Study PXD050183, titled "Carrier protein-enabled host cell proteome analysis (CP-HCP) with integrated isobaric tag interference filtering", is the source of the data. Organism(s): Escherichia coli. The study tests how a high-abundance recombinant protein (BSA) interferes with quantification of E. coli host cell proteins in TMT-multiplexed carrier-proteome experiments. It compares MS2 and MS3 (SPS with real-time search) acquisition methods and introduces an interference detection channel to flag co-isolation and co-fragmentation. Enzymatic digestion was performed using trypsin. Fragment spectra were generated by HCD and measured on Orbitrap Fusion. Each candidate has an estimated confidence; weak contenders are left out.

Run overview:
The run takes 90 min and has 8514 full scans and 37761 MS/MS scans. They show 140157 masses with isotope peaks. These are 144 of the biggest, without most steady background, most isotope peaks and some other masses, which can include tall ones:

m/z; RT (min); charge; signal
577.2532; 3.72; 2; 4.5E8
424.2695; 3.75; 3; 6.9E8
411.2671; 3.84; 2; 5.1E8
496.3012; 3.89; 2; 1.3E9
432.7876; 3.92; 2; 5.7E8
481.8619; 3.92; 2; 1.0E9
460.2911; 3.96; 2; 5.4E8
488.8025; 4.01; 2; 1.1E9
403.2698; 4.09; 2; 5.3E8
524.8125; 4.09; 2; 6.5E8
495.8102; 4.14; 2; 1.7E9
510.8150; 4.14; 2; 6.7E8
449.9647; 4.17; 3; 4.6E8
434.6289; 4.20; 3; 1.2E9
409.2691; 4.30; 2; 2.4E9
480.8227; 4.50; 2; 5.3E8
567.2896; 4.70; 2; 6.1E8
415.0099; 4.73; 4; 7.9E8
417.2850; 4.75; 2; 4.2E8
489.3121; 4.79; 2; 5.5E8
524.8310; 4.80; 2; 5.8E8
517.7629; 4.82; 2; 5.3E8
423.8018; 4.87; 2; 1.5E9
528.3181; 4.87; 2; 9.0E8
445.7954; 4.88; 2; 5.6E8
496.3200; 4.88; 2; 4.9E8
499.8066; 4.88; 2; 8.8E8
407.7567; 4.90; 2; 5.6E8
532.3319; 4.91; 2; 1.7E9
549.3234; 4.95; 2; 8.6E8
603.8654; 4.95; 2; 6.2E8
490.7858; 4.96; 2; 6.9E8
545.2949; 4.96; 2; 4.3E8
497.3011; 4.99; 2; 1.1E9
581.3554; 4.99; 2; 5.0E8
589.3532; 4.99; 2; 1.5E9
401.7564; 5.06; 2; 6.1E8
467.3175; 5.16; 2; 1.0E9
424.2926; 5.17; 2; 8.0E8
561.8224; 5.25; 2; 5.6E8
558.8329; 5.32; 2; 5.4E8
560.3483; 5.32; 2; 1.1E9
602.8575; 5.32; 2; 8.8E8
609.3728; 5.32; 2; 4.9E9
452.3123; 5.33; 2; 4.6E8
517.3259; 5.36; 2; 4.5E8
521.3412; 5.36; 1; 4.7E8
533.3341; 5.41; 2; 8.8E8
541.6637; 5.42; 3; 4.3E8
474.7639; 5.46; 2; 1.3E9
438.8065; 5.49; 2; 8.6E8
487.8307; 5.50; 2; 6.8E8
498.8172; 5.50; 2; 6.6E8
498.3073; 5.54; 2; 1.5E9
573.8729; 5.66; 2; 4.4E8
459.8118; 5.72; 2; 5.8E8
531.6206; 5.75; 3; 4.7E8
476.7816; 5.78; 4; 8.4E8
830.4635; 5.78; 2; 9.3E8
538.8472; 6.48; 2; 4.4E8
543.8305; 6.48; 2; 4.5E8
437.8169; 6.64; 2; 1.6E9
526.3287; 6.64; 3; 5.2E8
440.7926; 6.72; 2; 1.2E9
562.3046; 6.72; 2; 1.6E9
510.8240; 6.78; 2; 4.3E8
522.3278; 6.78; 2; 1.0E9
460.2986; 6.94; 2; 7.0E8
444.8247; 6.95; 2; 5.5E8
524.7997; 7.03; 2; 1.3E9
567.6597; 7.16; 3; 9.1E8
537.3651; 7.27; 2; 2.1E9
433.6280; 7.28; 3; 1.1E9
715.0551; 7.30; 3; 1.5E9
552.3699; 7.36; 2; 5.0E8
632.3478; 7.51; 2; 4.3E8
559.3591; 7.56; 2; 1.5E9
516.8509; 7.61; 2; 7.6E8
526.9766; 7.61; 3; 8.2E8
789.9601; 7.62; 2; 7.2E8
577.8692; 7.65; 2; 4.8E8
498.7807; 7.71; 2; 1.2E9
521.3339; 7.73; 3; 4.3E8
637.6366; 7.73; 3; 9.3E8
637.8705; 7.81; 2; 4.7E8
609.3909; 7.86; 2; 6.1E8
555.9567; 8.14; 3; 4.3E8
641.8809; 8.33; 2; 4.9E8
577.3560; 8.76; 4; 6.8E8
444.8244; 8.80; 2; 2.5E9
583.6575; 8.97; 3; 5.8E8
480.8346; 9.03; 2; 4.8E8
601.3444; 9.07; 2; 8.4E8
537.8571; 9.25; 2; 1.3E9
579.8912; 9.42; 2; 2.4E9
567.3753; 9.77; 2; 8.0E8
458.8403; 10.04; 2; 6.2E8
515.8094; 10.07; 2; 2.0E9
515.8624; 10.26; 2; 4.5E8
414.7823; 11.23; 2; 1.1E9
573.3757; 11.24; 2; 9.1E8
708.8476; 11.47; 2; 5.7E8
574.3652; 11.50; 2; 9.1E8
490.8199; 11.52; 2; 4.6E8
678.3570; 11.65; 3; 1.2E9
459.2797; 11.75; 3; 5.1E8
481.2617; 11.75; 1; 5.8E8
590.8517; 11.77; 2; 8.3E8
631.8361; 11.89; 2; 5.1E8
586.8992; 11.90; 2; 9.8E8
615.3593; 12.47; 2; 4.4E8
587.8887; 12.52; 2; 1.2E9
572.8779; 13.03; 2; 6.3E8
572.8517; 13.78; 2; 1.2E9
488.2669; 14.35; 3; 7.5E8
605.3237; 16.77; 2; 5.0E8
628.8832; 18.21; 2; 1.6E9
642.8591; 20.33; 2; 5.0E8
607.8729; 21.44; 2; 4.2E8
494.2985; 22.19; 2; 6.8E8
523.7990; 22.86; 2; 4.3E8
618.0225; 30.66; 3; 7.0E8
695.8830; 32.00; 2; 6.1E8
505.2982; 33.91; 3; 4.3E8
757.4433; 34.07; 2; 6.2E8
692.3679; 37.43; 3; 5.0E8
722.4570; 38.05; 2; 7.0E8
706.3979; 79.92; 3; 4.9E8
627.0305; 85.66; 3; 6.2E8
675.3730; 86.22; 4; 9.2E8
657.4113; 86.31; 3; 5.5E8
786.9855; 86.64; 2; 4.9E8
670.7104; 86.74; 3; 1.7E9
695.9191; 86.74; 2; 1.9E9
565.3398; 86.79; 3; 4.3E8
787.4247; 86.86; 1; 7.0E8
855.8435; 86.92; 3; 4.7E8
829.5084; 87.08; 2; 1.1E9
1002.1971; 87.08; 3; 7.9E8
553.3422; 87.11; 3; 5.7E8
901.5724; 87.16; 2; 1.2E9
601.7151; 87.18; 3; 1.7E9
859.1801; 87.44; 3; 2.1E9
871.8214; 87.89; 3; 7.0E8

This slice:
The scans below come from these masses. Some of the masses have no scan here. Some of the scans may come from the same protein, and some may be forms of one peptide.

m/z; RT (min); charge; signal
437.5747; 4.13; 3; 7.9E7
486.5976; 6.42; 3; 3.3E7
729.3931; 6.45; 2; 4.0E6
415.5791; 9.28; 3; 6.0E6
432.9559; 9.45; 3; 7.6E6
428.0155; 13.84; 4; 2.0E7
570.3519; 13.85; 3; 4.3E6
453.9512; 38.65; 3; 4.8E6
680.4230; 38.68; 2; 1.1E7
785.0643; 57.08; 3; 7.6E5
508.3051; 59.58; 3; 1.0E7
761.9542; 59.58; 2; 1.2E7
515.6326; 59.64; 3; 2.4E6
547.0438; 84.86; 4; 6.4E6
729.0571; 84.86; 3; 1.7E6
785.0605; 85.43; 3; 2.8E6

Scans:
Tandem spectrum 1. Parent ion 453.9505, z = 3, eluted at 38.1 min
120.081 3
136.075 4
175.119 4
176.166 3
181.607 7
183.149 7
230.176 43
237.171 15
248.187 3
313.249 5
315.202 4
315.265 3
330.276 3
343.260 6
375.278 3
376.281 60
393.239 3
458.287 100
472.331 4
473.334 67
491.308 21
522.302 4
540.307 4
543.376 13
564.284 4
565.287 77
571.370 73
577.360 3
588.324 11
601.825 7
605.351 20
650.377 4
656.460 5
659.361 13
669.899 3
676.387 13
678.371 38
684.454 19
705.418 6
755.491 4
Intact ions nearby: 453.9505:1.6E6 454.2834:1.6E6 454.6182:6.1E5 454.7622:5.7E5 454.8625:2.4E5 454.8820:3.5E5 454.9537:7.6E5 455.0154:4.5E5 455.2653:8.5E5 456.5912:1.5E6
Sequence: [TMT6plex]-LDLIANDK[TMT6plex]
Match confidence: near certain
Lower-ranked matches: none in contention
Protein: Lysine--tRNA ligase, heat inducible (lysU, P0A8N6)
Peak labels:
120.081 3 unassigned
136.075 4 unassigned
175.119 4 unassigned
176.166 3 unassigned
181.607 7 unassigned
183.149 7 unassigned
230.176 43 unassigned
237.171 15 unassigned
248.187 3 unassigned
313.249 5 unassigned
315.202 4 unassigned
315.265 3 a1
330.276 3 unassigned
343.260 6 b1
375.278 3 unassigned
376.281 60 y1
393.239 3 unassigned
458.287 100 b2
472.331 4 unassigned
473.334 67 unassigned
491.308 21 y2
522.302 4 unassigned
540.307 4 unassigned
543.376 13 a3
564.284 4 unassigned
565.287 77 unassigned
571.370 73 b3
577.360 3 unassigned
588.324 11 y3-NH3
601.825 7 unassigned
605.351 20 y3
650.377 4 unassigned
656.460 5 a4
659.361 13 y4-NH3
669.899 3 unassigned
676.387 13 y4
678.371 38 unassigned
684.454 19 b4
705.418 6 unassigned
755.491 4 b5

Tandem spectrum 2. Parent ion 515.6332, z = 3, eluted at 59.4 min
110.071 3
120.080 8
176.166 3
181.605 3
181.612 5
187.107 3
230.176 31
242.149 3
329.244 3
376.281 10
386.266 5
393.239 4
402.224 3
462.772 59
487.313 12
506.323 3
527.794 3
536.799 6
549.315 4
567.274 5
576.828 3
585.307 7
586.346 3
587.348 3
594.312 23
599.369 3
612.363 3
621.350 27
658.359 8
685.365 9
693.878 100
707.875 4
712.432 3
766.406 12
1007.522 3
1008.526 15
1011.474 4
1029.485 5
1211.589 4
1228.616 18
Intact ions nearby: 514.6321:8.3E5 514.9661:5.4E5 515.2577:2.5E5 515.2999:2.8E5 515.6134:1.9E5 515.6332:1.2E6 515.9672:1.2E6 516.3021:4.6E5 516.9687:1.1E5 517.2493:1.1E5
Sequence: [TMT6plex]-YLDLIANDK[TMT6plex] plus a sodium ion in place of a proton (+21.982 Da), site not determined
Match confidence: very likely
Lower-ranked matches: none in contention
Protein: Lysine--tRNA ligase, heat inducible (lysU, P0A8N6)
Peak labels:
110.071 3 unassigned
120.080 8 unassigned
176.166 3 unassigned
181.605 3 unassigned
181.612 5 unassigned
187.107 3 unassigned
230.176 31 unassigned
242.149 3 unassigned
329.244 3 unassigned
376.281 10 y1
386.266 5 unassigned
393.239 4 b1
402.224 3 unassigned
462.772 59 y6++
487.313 12 unassigned
506.323 3 b2
527.794 3 unassigned
536.799 6 unassigned
549.315 4 unassigned
567.274 5 unassigned
576.828 3 y8++
585.307 7 unassigned
586.346 3 unassigned
587.348 3 unassigned
594.312 23 unassigned
599.369 3 unassigned
612.363 3 unassigned
621.350 27 b3
658.359 8 unassigned
685.365 9 unassigned
693.878 100 unassigned
707.875 4 unassigned
712.432 3 unassigned
766.406 12 unassigned
1007.522 3 unassigned
1008.526 15 unassigned
1011.474 4 unassigned
1029.485 5 unassigned
1211.589 4 unassigned
1228.616 18 unassigned

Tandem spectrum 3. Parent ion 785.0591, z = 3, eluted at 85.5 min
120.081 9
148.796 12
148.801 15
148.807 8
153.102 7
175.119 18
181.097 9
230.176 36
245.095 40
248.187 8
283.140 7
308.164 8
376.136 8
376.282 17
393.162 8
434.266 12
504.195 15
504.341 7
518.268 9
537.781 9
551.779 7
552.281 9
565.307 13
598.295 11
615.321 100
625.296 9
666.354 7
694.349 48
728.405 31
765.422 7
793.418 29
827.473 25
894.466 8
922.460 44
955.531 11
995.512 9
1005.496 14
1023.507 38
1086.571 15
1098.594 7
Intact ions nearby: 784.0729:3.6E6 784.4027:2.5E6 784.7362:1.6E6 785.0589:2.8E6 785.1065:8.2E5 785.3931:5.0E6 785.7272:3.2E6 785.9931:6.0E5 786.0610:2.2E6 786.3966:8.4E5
Sequence: [TMT6plex]-GFMEVETPM[Oxidation]MQVIPGGASAR
Match confidence: very likely
Lower-ranked matches: none in contention
Protein: Lysine--tRNA ligase, heat inducible (lysU, P0A8N6)
Peak labels:
120.081 9 immonium F
148.796 12 unassigned
148.801 15 unassigned
148.807 8 unassigned
153.102 7 unassigned
175.119 18 y1
181.097 9 unassigned
230.176 36 unassigned
245.095 40 internal-PM[Oxidation]
248.187 8 unassigned
283.140 7 internal-PGGA
308.164 8 y7++
376.136 8 internal-PM[Oxidation]M
376.282 17 unassigned
393.162 8 unassigned
434.266 12 unassigned
504.195 15 internal-PM[Oxidation]MQ
504.341 7 unassigned
518.268 9 y6
537.781 9 unassigned
551.779 7 unassigned
552.281 9 unassigned
565.307 13 unassigned
598.295 11 y7-NH3
615.321 100 y7
625.296 9 unassigned
666.354 7 unassigned
694.349 48 b4
728.405 31 y8
765.422 7 unassigned
793.418 29 b5
827.473 25 y9
894.466 8 unassigned
922.460 44 b6
955.531 11 y10
995.512 9 a7
1005.496 14 b7-H2O
1023.507 38 b7
1086.571 15 y11
1098.594 7 unassigned

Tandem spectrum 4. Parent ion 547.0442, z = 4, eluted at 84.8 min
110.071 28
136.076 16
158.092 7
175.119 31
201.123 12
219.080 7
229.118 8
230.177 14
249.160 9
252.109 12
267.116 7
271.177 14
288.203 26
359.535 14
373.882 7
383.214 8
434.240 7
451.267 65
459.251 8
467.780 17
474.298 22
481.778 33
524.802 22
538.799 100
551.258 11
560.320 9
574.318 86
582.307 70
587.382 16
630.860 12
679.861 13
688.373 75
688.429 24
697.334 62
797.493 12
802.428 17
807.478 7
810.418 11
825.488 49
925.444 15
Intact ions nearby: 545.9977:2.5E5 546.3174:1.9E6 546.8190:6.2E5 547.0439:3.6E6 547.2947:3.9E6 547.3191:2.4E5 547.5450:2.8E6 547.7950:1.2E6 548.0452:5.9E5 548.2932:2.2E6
Sequence: [TMT6plex]-PFITHHNALDLDMYLR
Match confidence: near certain
Lower-ranked matches: none in contention
Protein: Lysine--tRNA ligase, heat inducible (lysU, P0A8N6) (or a close relative)
Peak labels:
110.071 28 immonium H
136.076 16 immonium Y
158.092 7 y1-NH3
175.119 31 y1
201.123 12 internal-LD-CO
219.080 7 unassigned
229.118 8 internal-LD
230.177 14 unassigned
249.160 9 unassigned
252.109 12 internal-HN
267.116 7 unassigned
271.177 14 y2-NH3
288.203 26 y2
359.535 14 b7+++
373.882 7 unassigned
383.214 8 b8+++
434.240 7 y3-NH3
451.267 65 y3
459.251 8 b10+++
467.780 17 unassigned
474.298 22 b2
481.778 33 b6++
524.802 22 unassigned
538.799 100 b7++
551.258 11 unassigned
560.320 9 unassigned
574.318 86 b8++
582.307 70 y4
587.382 16 b3
630.860 12 b9++
679.861 13 b10-NH3++
688.373 75 b10++
688.429 24 b4
697.334 62 y5
797.493 12 a5
802.428 17 b12++
807.478 7 b5-H2O
810.418 11 y6
825.488 49 b5
925.444 15 y7

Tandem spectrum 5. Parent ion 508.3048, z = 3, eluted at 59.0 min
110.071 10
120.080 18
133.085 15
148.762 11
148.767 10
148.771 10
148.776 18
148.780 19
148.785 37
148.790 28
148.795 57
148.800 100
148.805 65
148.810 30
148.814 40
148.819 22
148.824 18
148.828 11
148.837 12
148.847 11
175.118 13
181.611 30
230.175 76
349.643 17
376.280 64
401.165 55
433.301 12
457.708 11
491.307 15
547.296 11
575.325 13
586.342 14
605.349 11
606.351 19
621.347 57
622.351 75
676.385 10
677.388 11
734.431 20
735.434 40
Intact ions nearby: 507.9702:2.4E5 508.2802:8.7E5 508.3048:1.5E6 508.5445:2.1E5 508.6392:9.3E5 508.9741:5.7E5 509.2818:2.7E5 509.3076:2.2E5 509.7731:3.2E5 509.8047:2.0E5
Relative to scan 1, this peptide measures about 163.06 Da heavier. The peaks in common include that scan's y1, y2, y3 and y4. Moved by the same mass: that scan's b2 to 621.347 (b3 here), b3 to 734.431 (b4 here).
Sequence: [TMT6plex]-YLDLIANDK[TMT6plex]
Match confidence: near certain
Lower-ranked matches: none in contention
Protein: Lysine--tRNA ligase, heat inducible (lysU, P0A8N6)
Peak labels:
110.071 10 unassigned
120.080 18 unassigned
133.085 15 unassigned
148.762 11 unassigned
148.767 10 unassigned
148.771 10 unassigned
148.776 18 unassigned
148.780 19 unassigned
148.785 37 unassigned
148.790 28 unassigned
148.795 57 unassigned
148.800 100 unassigned
148.805 65 unassigned
148.810 30 unassigned
148.814 40 unassigned
148.819 22 unassigned
148.824 18 unassigned
148.828 11 unassigned
148.837 12 unassigned
148.847 11 unassigned
175.118 13 unassigned
181.611 30 unassigned
230.175 76 unassigned
349.643 17 unassigned
376.280 64 y1
401.165 55 unassigned
433.301 12 unassigned
457.708 11 unassigned
491.307 15 y2
547.296 11 unassigned
575.325 13 unassigned
586.342 14 unassigned
605.349 11 y3
606.351 19 unassigned
621.347 57 b3
622.351 75 unassigned
676.385 10 y4
677.388 11 unassigned
734.431 20 b4
735.434 40 unassigned

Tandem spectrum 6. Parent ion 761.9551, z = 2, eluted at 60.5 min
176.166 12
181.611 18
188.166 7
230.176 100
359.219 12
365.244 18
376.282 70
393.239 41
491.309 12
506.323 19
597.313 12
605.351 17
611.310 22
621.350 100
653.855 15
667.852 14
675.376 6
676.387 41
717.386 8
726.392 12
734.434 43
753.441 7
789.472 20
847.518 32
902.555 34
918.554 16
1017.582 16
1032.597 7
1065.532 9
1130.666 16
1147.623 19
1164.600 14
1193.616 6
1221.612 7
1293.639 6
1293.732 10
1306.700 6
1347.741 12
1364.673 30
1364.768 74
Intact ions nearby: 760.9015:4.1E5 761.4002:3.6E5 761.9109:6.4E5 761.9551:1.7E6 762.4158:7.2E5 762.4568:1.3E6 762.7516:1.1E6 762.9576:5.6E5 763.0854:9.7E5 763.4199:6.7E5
Same neutral mass as scan 5, at another charge, but 2 min later. Recurring here: that scan's b3, b4, y1, y2, y3 and y4.
Sequence: [TMT6plex]-YLDLIANDK[TMT6plex]
Match confidence: near certain
Lower-ranked matches: none in contention
Protein: Lysine--tRNA ligase, heat inducible (lysU, P0A8N6)
Peak labels:
176.166 12 unassigned
181.611 18 unassigned
188.166 7 unassigned
230.176 100 unassigned
359.219 12 unassigned
365.244 18 a1
376.282 70 y1
393.239 41 b1
491.309 12 y2
506.323 19 b2
597.313 12 unassigned
605.351 17 y3
611.310 22 unassigned
621.350 100 b3
653.855 15 unassigned
667.852 14 unassigned
675.376 6 unassigned
676.387 41 y4
717.386 8 unassigned
726.392 12 unassigned
734.434 43 b4
753.441 7 prec-NH3++
789.472 20 y5
847.518 32 b5
902.555 34 y6
918.554 16 b6
1017.582 16 y7
1032.597 7 b7
1065.532 9 unassigned
1130.666 16 y8
1147.623 19 b8
1164.600 14 unassigned
1193.616 6 unassigned
1221.612 7 unassigned
1293.639 6 unassigned
1293.732 10 unassigned
1306.700 6 unassigned
1347.741 12 unassigned
1364.673 30 unassigned
1364.768 74 unassigned

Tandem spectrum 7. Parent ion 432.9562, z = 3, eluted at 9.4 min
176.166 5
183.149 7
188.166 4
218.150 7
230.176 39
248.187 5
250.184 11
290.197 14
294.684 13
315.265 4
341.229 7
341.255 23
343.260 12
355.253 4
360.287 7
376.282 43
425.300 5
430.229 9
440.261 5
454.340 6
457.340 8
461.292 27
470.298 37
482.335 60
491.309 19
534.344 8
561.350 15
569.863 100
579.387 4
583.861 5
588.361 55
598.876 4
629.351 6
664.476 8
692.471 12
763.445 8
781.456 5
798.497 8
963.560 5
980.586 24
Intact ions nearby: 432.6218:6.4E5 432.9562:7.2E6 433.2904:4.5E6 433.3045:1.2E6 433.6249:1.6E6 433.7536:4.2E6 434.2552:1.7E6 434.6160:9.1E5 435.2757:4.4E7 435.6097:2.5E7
Sequence: [TMT6plex]-LRPLPDK[TMT6plex]
Match confidence: near certain
Lower-ranked matches: none in contention
Protein: Lysine--tRNA ligase, heat inducible (lysU, P0A8N6) (or a close relative)
Peak labels:
176.166 5 unassigned
183.149 7 unassigned
188.166 4 unassigned
218.150 7 unassigned
230.176 39 unassigned
248.187 5 unassigned
250.184 11 b2++
290.197 14 b3-NH3++
294.684 13 y3++
315.265 4 a1
341.229 7 unassigned
341.255 23 unassigned
343.260 12 b1
355.253 4 b4++
360.287 7 unassigned
376.282 43 y1
425.300 5 unassigned
430.229 9 unassigned
440.261 5 unassigned
454.340 6 unassigned
457.340 8 unassigned
461.292 27 b6++
470.298 37 unassigned
482.335 60 b2-NH3
491.309 19 y2
534.344 8 unassigned
561.350 15 unassigned
569.863 100 unassigned
579.387 4 b3-NH3
583.861 5 unassigned
588.361 55 y3
598.876 4 unassigned
629.351 6 unassigned
664.476 8 unassigned
692.471 12 b4-NH3
763.445 8 unassigned
781.456 5 unassigned
798.497 8 y5
963.560 5 unassigned
980.586 24 unassigned

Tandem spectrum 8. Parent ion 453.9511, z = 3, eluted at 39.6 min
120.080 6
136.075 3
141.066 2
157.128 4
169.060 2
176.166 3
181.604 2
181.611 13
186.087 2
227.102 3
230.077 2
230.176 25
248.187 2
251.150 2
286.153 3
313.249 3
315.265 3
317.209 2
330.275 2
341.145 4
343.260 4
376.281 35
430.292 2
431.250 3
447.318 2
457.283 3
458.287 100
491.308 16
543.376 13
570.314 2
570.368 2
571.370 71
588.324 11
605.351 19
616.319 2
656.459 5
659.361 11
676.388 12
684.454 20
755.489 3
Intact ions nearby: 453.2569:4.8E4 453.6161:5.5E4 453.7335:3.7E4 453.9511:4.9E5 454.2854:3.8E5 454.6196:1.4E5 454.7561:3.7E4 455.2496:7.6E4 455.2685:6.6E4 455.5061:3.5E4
Same precursor as scan 1, but 2 min later. Shared peaks include that scan's b2, b3, b4, b5, y1, y2, y3 and y4.
Sequence: [TMT6plex]-LDLIANDK[TMT6plex]
Match confidence: near certain
Lower-ranked matches: none in contention
Protein: Lysine--tRNA ligase, heat inducible (lysU, P0A8N6)
Peak labels:
120.080 6 unassigned
136.075 3 unassigned
141.066 2 unassigned
157.128 4 unassigned
169.060 2 unassigned
176.166 3 unassigned
181.604 2 unassigned
181.611 13 unassigned
186.087 2 internal-AN
227.102 3 unassigned
230.077 2 internal-ND
230.176 25 unassigned
248.187 2 unassigned
251.150 2 unassigned
286.153 3 unassigned
313.249 3 unassigned
315.265 3 a1
317.209 2 unassigned
330.275 2 unassigned
341.145 4 unassigned
343.260 4 b1
376.281 35 y1
430.292 2 a2
431.250 3 unassigned
447.318 2 unassigned
457.283 3 unassigned
458.287 100 b2
491.308 16 y2
543.376 13 a3
570.314 2 unassigned
570.368 2 unassigned
571.370 71 b3
588.324 11 y3-NH3
605.351 19 y3
616.319 2 unassigned
656.459 5 a4
659.361 11 y4-NH3
676.388 12 y4
684.454 20 b4
755.489 3 b5

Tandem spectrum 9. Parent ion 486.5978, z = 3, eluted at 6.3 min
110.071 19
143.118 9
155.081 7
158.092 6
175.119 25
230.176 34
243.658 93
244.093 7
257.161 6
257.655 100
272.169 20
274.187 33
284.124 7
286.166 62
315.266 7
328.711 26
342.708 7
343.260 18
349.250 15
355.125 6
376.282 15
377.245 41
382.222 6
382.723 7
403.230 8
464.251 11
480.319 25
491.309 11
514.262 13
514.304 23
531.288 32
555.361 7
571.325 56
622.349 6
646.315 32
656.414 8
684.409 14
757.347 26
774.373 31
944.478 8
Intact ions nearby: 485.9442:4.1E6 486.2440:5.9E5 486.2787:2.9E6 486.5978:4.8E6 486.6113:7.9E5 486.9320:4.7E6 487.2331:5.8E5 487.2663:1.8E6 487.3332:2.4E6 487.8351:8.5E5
Sequence: [TMT6plex]-FHGLQDQEVR
Match confidence: near certain
Lower-ranked matches: none in contention
Protein: Lysine--tRNA ligase, heat inducible (lysU, P0A8N6)
Peak labels:
110.071 19 immonium H
143.118 9 unassigned
155.081 7 unassigned
158.092 6 y1-NH3
175.119 25 y1
230.176 34 unassigned
243.658 93 unassigned
244.093 7 internal-QD
257.161 6 y2-NH3
257.655 100 b2++
272.169 20 unassigned
274.187 33 y2
284.124 7 unassigned
286.166 62 b3++
315.266 7 unassigned
328.711 26 unassigned
342.708 7 b4++
343.260 18 unassigned
349.250 15 a1
355.125 6 unassigned
376.282 15 unassigned
377.245 41 b1
382.222 6 unassigned
382.723 7 unassigned
403.230 8 y3
464.251 11 b6++
480.319 25 unassigned
491.309 11 unassigned
514.262 13 y4-NH3
514.304 23 b2
531.288 32 y4
555.361 7 unassigned
571.325 56 b3
622.349 6 unassigned
646.315 32 y5
656.414 8 a4
684.409 14 b4
757.347 26 y6-NH3
774.373 31 y6
944.478 8 y8

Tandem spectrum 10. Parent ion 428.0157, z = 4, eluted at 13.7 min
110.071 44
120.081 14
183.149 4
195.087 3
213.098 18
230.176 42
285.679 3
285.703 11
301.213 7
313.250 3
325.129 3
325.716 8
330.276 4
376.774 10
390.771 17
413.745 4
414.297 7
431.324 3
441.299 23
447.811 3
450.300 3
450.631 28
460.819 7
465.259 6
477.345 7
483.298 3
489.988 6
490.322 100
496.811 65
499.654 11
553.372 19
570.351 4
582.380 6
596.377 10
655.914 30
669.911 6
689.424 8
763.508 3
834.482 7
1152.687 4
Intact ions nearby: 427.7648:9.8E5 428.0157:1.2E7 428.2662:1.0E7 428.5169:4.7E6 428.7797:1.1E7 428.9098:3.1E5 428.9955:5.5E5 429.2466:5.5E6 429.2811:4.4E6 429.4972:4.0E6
Sequence: [TMT6plex]-ALRPLPDK[TMT6plex]FHG
Match confidence: near certain
Lower-ranked matches: none in contention
Protein: Lysine--tRNA ligase, heat inducible (lysU, P0A8N6) (or a close relative)
Peak labels:
110.071 44 immonium H
120.081 14 immonium F
183.149 4 unassigned
195.087 3 y2-H2O
213.098 18 y2
230.176 42 unassigned
285.679 3 unassigned
285.703 11 b3++
301.213 7 b1
313.250 3 unassigned
325.129 3 unassigned
325.716 8 b4-NH3++
330.276 4 unassigned
376.774 10 unassigned
390.771 17 b5++
413.745 4 unassigned
414.297 7 b2
431.324 3 unassigned
441.299 23 unassigned
447.811 3 unassigned
450.300 3 unassigned
450.631 28 b8+++
460.819 7 unassigned
465.259 6 y6++
477.345 7 unassigned
483.298 3 unassigned
489.988 6 unassigned
490.322 100 unassigned
496.811 65 b7++
499.654 11 b9+++
553.372 19 b3-NH3
570.351 4 prec+++
582.380 6 unassigned
596.377 10 unassigned
655.914 30 unassigned
669.911 6 unassigned
689.424 8 unassigned
763.508 3 b5-NH3
834.482 7 unassigned
1152.687 4 unassigned

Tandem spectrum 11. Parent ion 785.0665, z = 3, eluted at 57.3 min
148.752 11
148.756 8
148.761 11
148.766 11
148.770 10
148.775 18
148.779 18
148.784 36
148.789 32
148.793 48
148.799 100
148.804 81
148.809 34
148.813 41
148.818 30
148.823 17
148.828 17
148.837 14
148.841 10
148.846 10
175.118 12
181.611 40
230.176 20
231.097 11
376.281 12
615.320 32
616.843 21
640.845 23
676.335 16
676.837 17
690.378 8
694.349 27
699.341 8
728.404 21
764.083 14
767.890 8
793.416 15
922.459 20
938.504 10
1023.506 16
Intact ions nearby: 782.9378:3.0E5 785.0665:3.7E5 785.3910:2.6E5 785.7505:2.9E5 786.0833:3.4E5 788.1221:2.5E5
Sequence: [TMT6plex]-GFMEVETPMM[Oxidation]QVIPGGASAR
Match confidence: toss-up
Lower-ranked matches: [TMT6plex]-GFMEVETPM[Oxidation]MQVIPGGASAR (toss-up)
The fragments leave the site open.
Protein: Lysine--tRNA ligase, heat inducible (lysU, P0A8N6)
Peak labels under the best match:
148.752 11 unassigned
148.756 8 unassigned
148.761 11 unassigned
148.766 11 unassigned
148.770 10 unassigned
148.775 18 unassigned
148.779 18 unassigned
148.784 36 unassigned
148.789 32 unassigned
148.793 48 unassigned
148.799 100 unassigned
148.804 81 unassigned
148.809 34 unassigned
148.813 41 unassigned
148.818 30 unassigned
148.823 17 unassigned
148.828 17 unassigned
148.837 14 unassigned
148.841 10 unassigned
148.846 10 unassigned
175.118 12 y1
181.611 40 unassigned
230.176 20 unassigned
231.097 11 unassigned
376.281 12 unassigned
615.320 32 y7
616.843 21 unassigned
640.845 23 unassigned
676.335 16 b4-H2O
676.837 17 unassigned
690.378 8 unassigned
694.349 27 b4
699.341 8 unassigned
728.404 21 y8
764.083 14 unassigned
767.890 8 unassigned
793.416 15 b5
922.459 20 b6
938.504 10 y10-NH3
1023.506 16 b7

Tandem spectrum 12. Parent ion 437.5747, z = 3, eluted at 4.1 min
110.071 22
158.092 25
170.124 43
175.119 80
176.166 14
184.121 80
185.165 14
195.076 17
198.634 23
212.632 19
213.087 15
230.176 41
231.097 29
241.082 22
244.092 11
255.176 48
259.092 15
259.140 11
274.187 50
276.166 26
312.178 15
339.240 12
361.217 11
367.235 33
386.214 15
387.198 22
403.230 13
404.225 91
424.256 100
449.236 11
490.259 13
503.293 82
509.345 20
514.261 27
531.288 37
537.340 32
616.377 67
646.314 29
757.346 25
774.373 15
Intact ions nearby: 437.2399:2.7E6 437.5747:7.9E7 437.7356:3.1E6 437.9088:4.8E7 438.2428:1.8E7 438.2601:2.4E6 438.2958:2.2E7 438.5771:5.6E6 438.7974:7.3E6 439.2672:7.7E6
Relative to scan 9, this peptide measures about 147.07 Da lighter. Recurring here: scan 9's y1, y2, y3, y4, y5 and y6. Moved by the same mass, divided by the ion's charge: scan 9's b3++ to 212.632 (b2++ here).
Sequence: [TMT6plex]-HGLQDQEVR
Match confidence: near certain
Lower-ranked matches: none in contention
Protein: Lysine--tRNA ligase, heat inducible (lysU, P0A8N6)
Peak labels:
110.071 22 immonium H
158.092 25 y1-NH3
170.124 43 unassigned
175.119 80 y1
176.166 14 unassigned
184.121 80 unassigned
185.165 14 unassigned
195.076 17 unassigned
198.634 23 unassigned
212.632 19 b2++
213.087 15 unassigned
230.176 41 unassigned
231.097 29 unassigned
241.082 22 unassigned
244.092 11 internal-QD
255.176 48 unassigned
259.092 15 unassigned
259.140 11 unassigned
274.187 50 y2
276.166 26 unassigned
312.178 15 unassigned
339.240 12 unassigned
361.217 11 unassigned
367.235 33 unassigned
386.214 15 unassigned
387.198 22 unassigned
403.230 13 y3
404.225 91 unassigned
424.256 100 unassigned
449.236 11 unassigned
490.259 13 unassigned
503.293 82 unassigned
509.345 20 unassigned
514.261 27 y4-NH3
531.288 37 y4
537.340 32 unassigned
616.377 67 unassigned
646.314 29 y5
757.346 25 y6-NH3
774.373 15 y6

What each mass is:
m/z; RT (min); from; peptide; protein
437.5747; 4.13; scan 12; [TMT6plex]-HGLQDQEVR; lysU
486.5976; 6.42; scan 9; [TMT6plex]-FHGLQDQEVR; lysU
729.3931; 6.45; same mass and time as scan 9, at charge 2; [TMT6plex]-FHGLQDQEVR; lysU
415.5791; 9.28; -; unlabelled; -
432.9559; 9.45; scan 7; [TMT6plex]-LRPLPDK[TMT6plex]; lysU (or a close relative)
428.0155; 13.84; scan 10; [TMT6plex]-ALRPLPDK[TMT6plex]FHG; lysU (or a close relative)
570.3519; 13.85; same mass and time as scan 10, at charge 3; [TMT6plex]-ALRPLPDK[TMT6plex]FHG; lysU (or a close relative)
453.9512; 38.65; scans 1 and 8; [TMT6plex]-LDLIANDK[TMT6plex]; lysU
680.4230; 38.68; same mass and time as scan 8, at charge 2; [TMT6plex]-LDLIANDK[TMT6plex]; lysU
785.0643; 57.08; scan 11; [TMT6plex]-GFMEVETPMM[Oxidation]QVIPGGASAR (site uncertain); lysU
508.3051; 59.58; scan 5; [TMT6plex]-YLDLIANDK[TMT6plex]; lysU
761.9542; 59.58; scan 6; [TMT6plex]-YLDLIANDK[TMT6plex]; lysU
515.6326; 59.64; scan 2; [TMT6plex]-YLDLIANDK[TMT6plex] with a sodium ion in place of a proton (+21.982 Da) (unlocalised); lysU
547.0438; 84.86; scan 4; [TMT6plex]-PFITHHNALDLDMYLR; lysU (or a close relative)
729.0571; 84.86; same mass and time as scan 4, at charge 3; [TMT6plex]-PFITHHNALDLDMYLR; lysU (or a close relative)
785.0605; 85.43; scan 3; [TMT6plex]-GFMEVETPM[Oxidation]MQVIPGGASAR; lysU

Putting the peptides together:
- Scans 1, 2, 3, 4, 5, 6, 7, 8, 9, 10, 11 and 12: 8 peptides of Lysine--tRNA ligase, heat inducible (lysU, P0A8N6). These scans cover residues 149-166, 171-179 and 202-237 of its 505 residues. 3 of the peptides could also come from a close relative.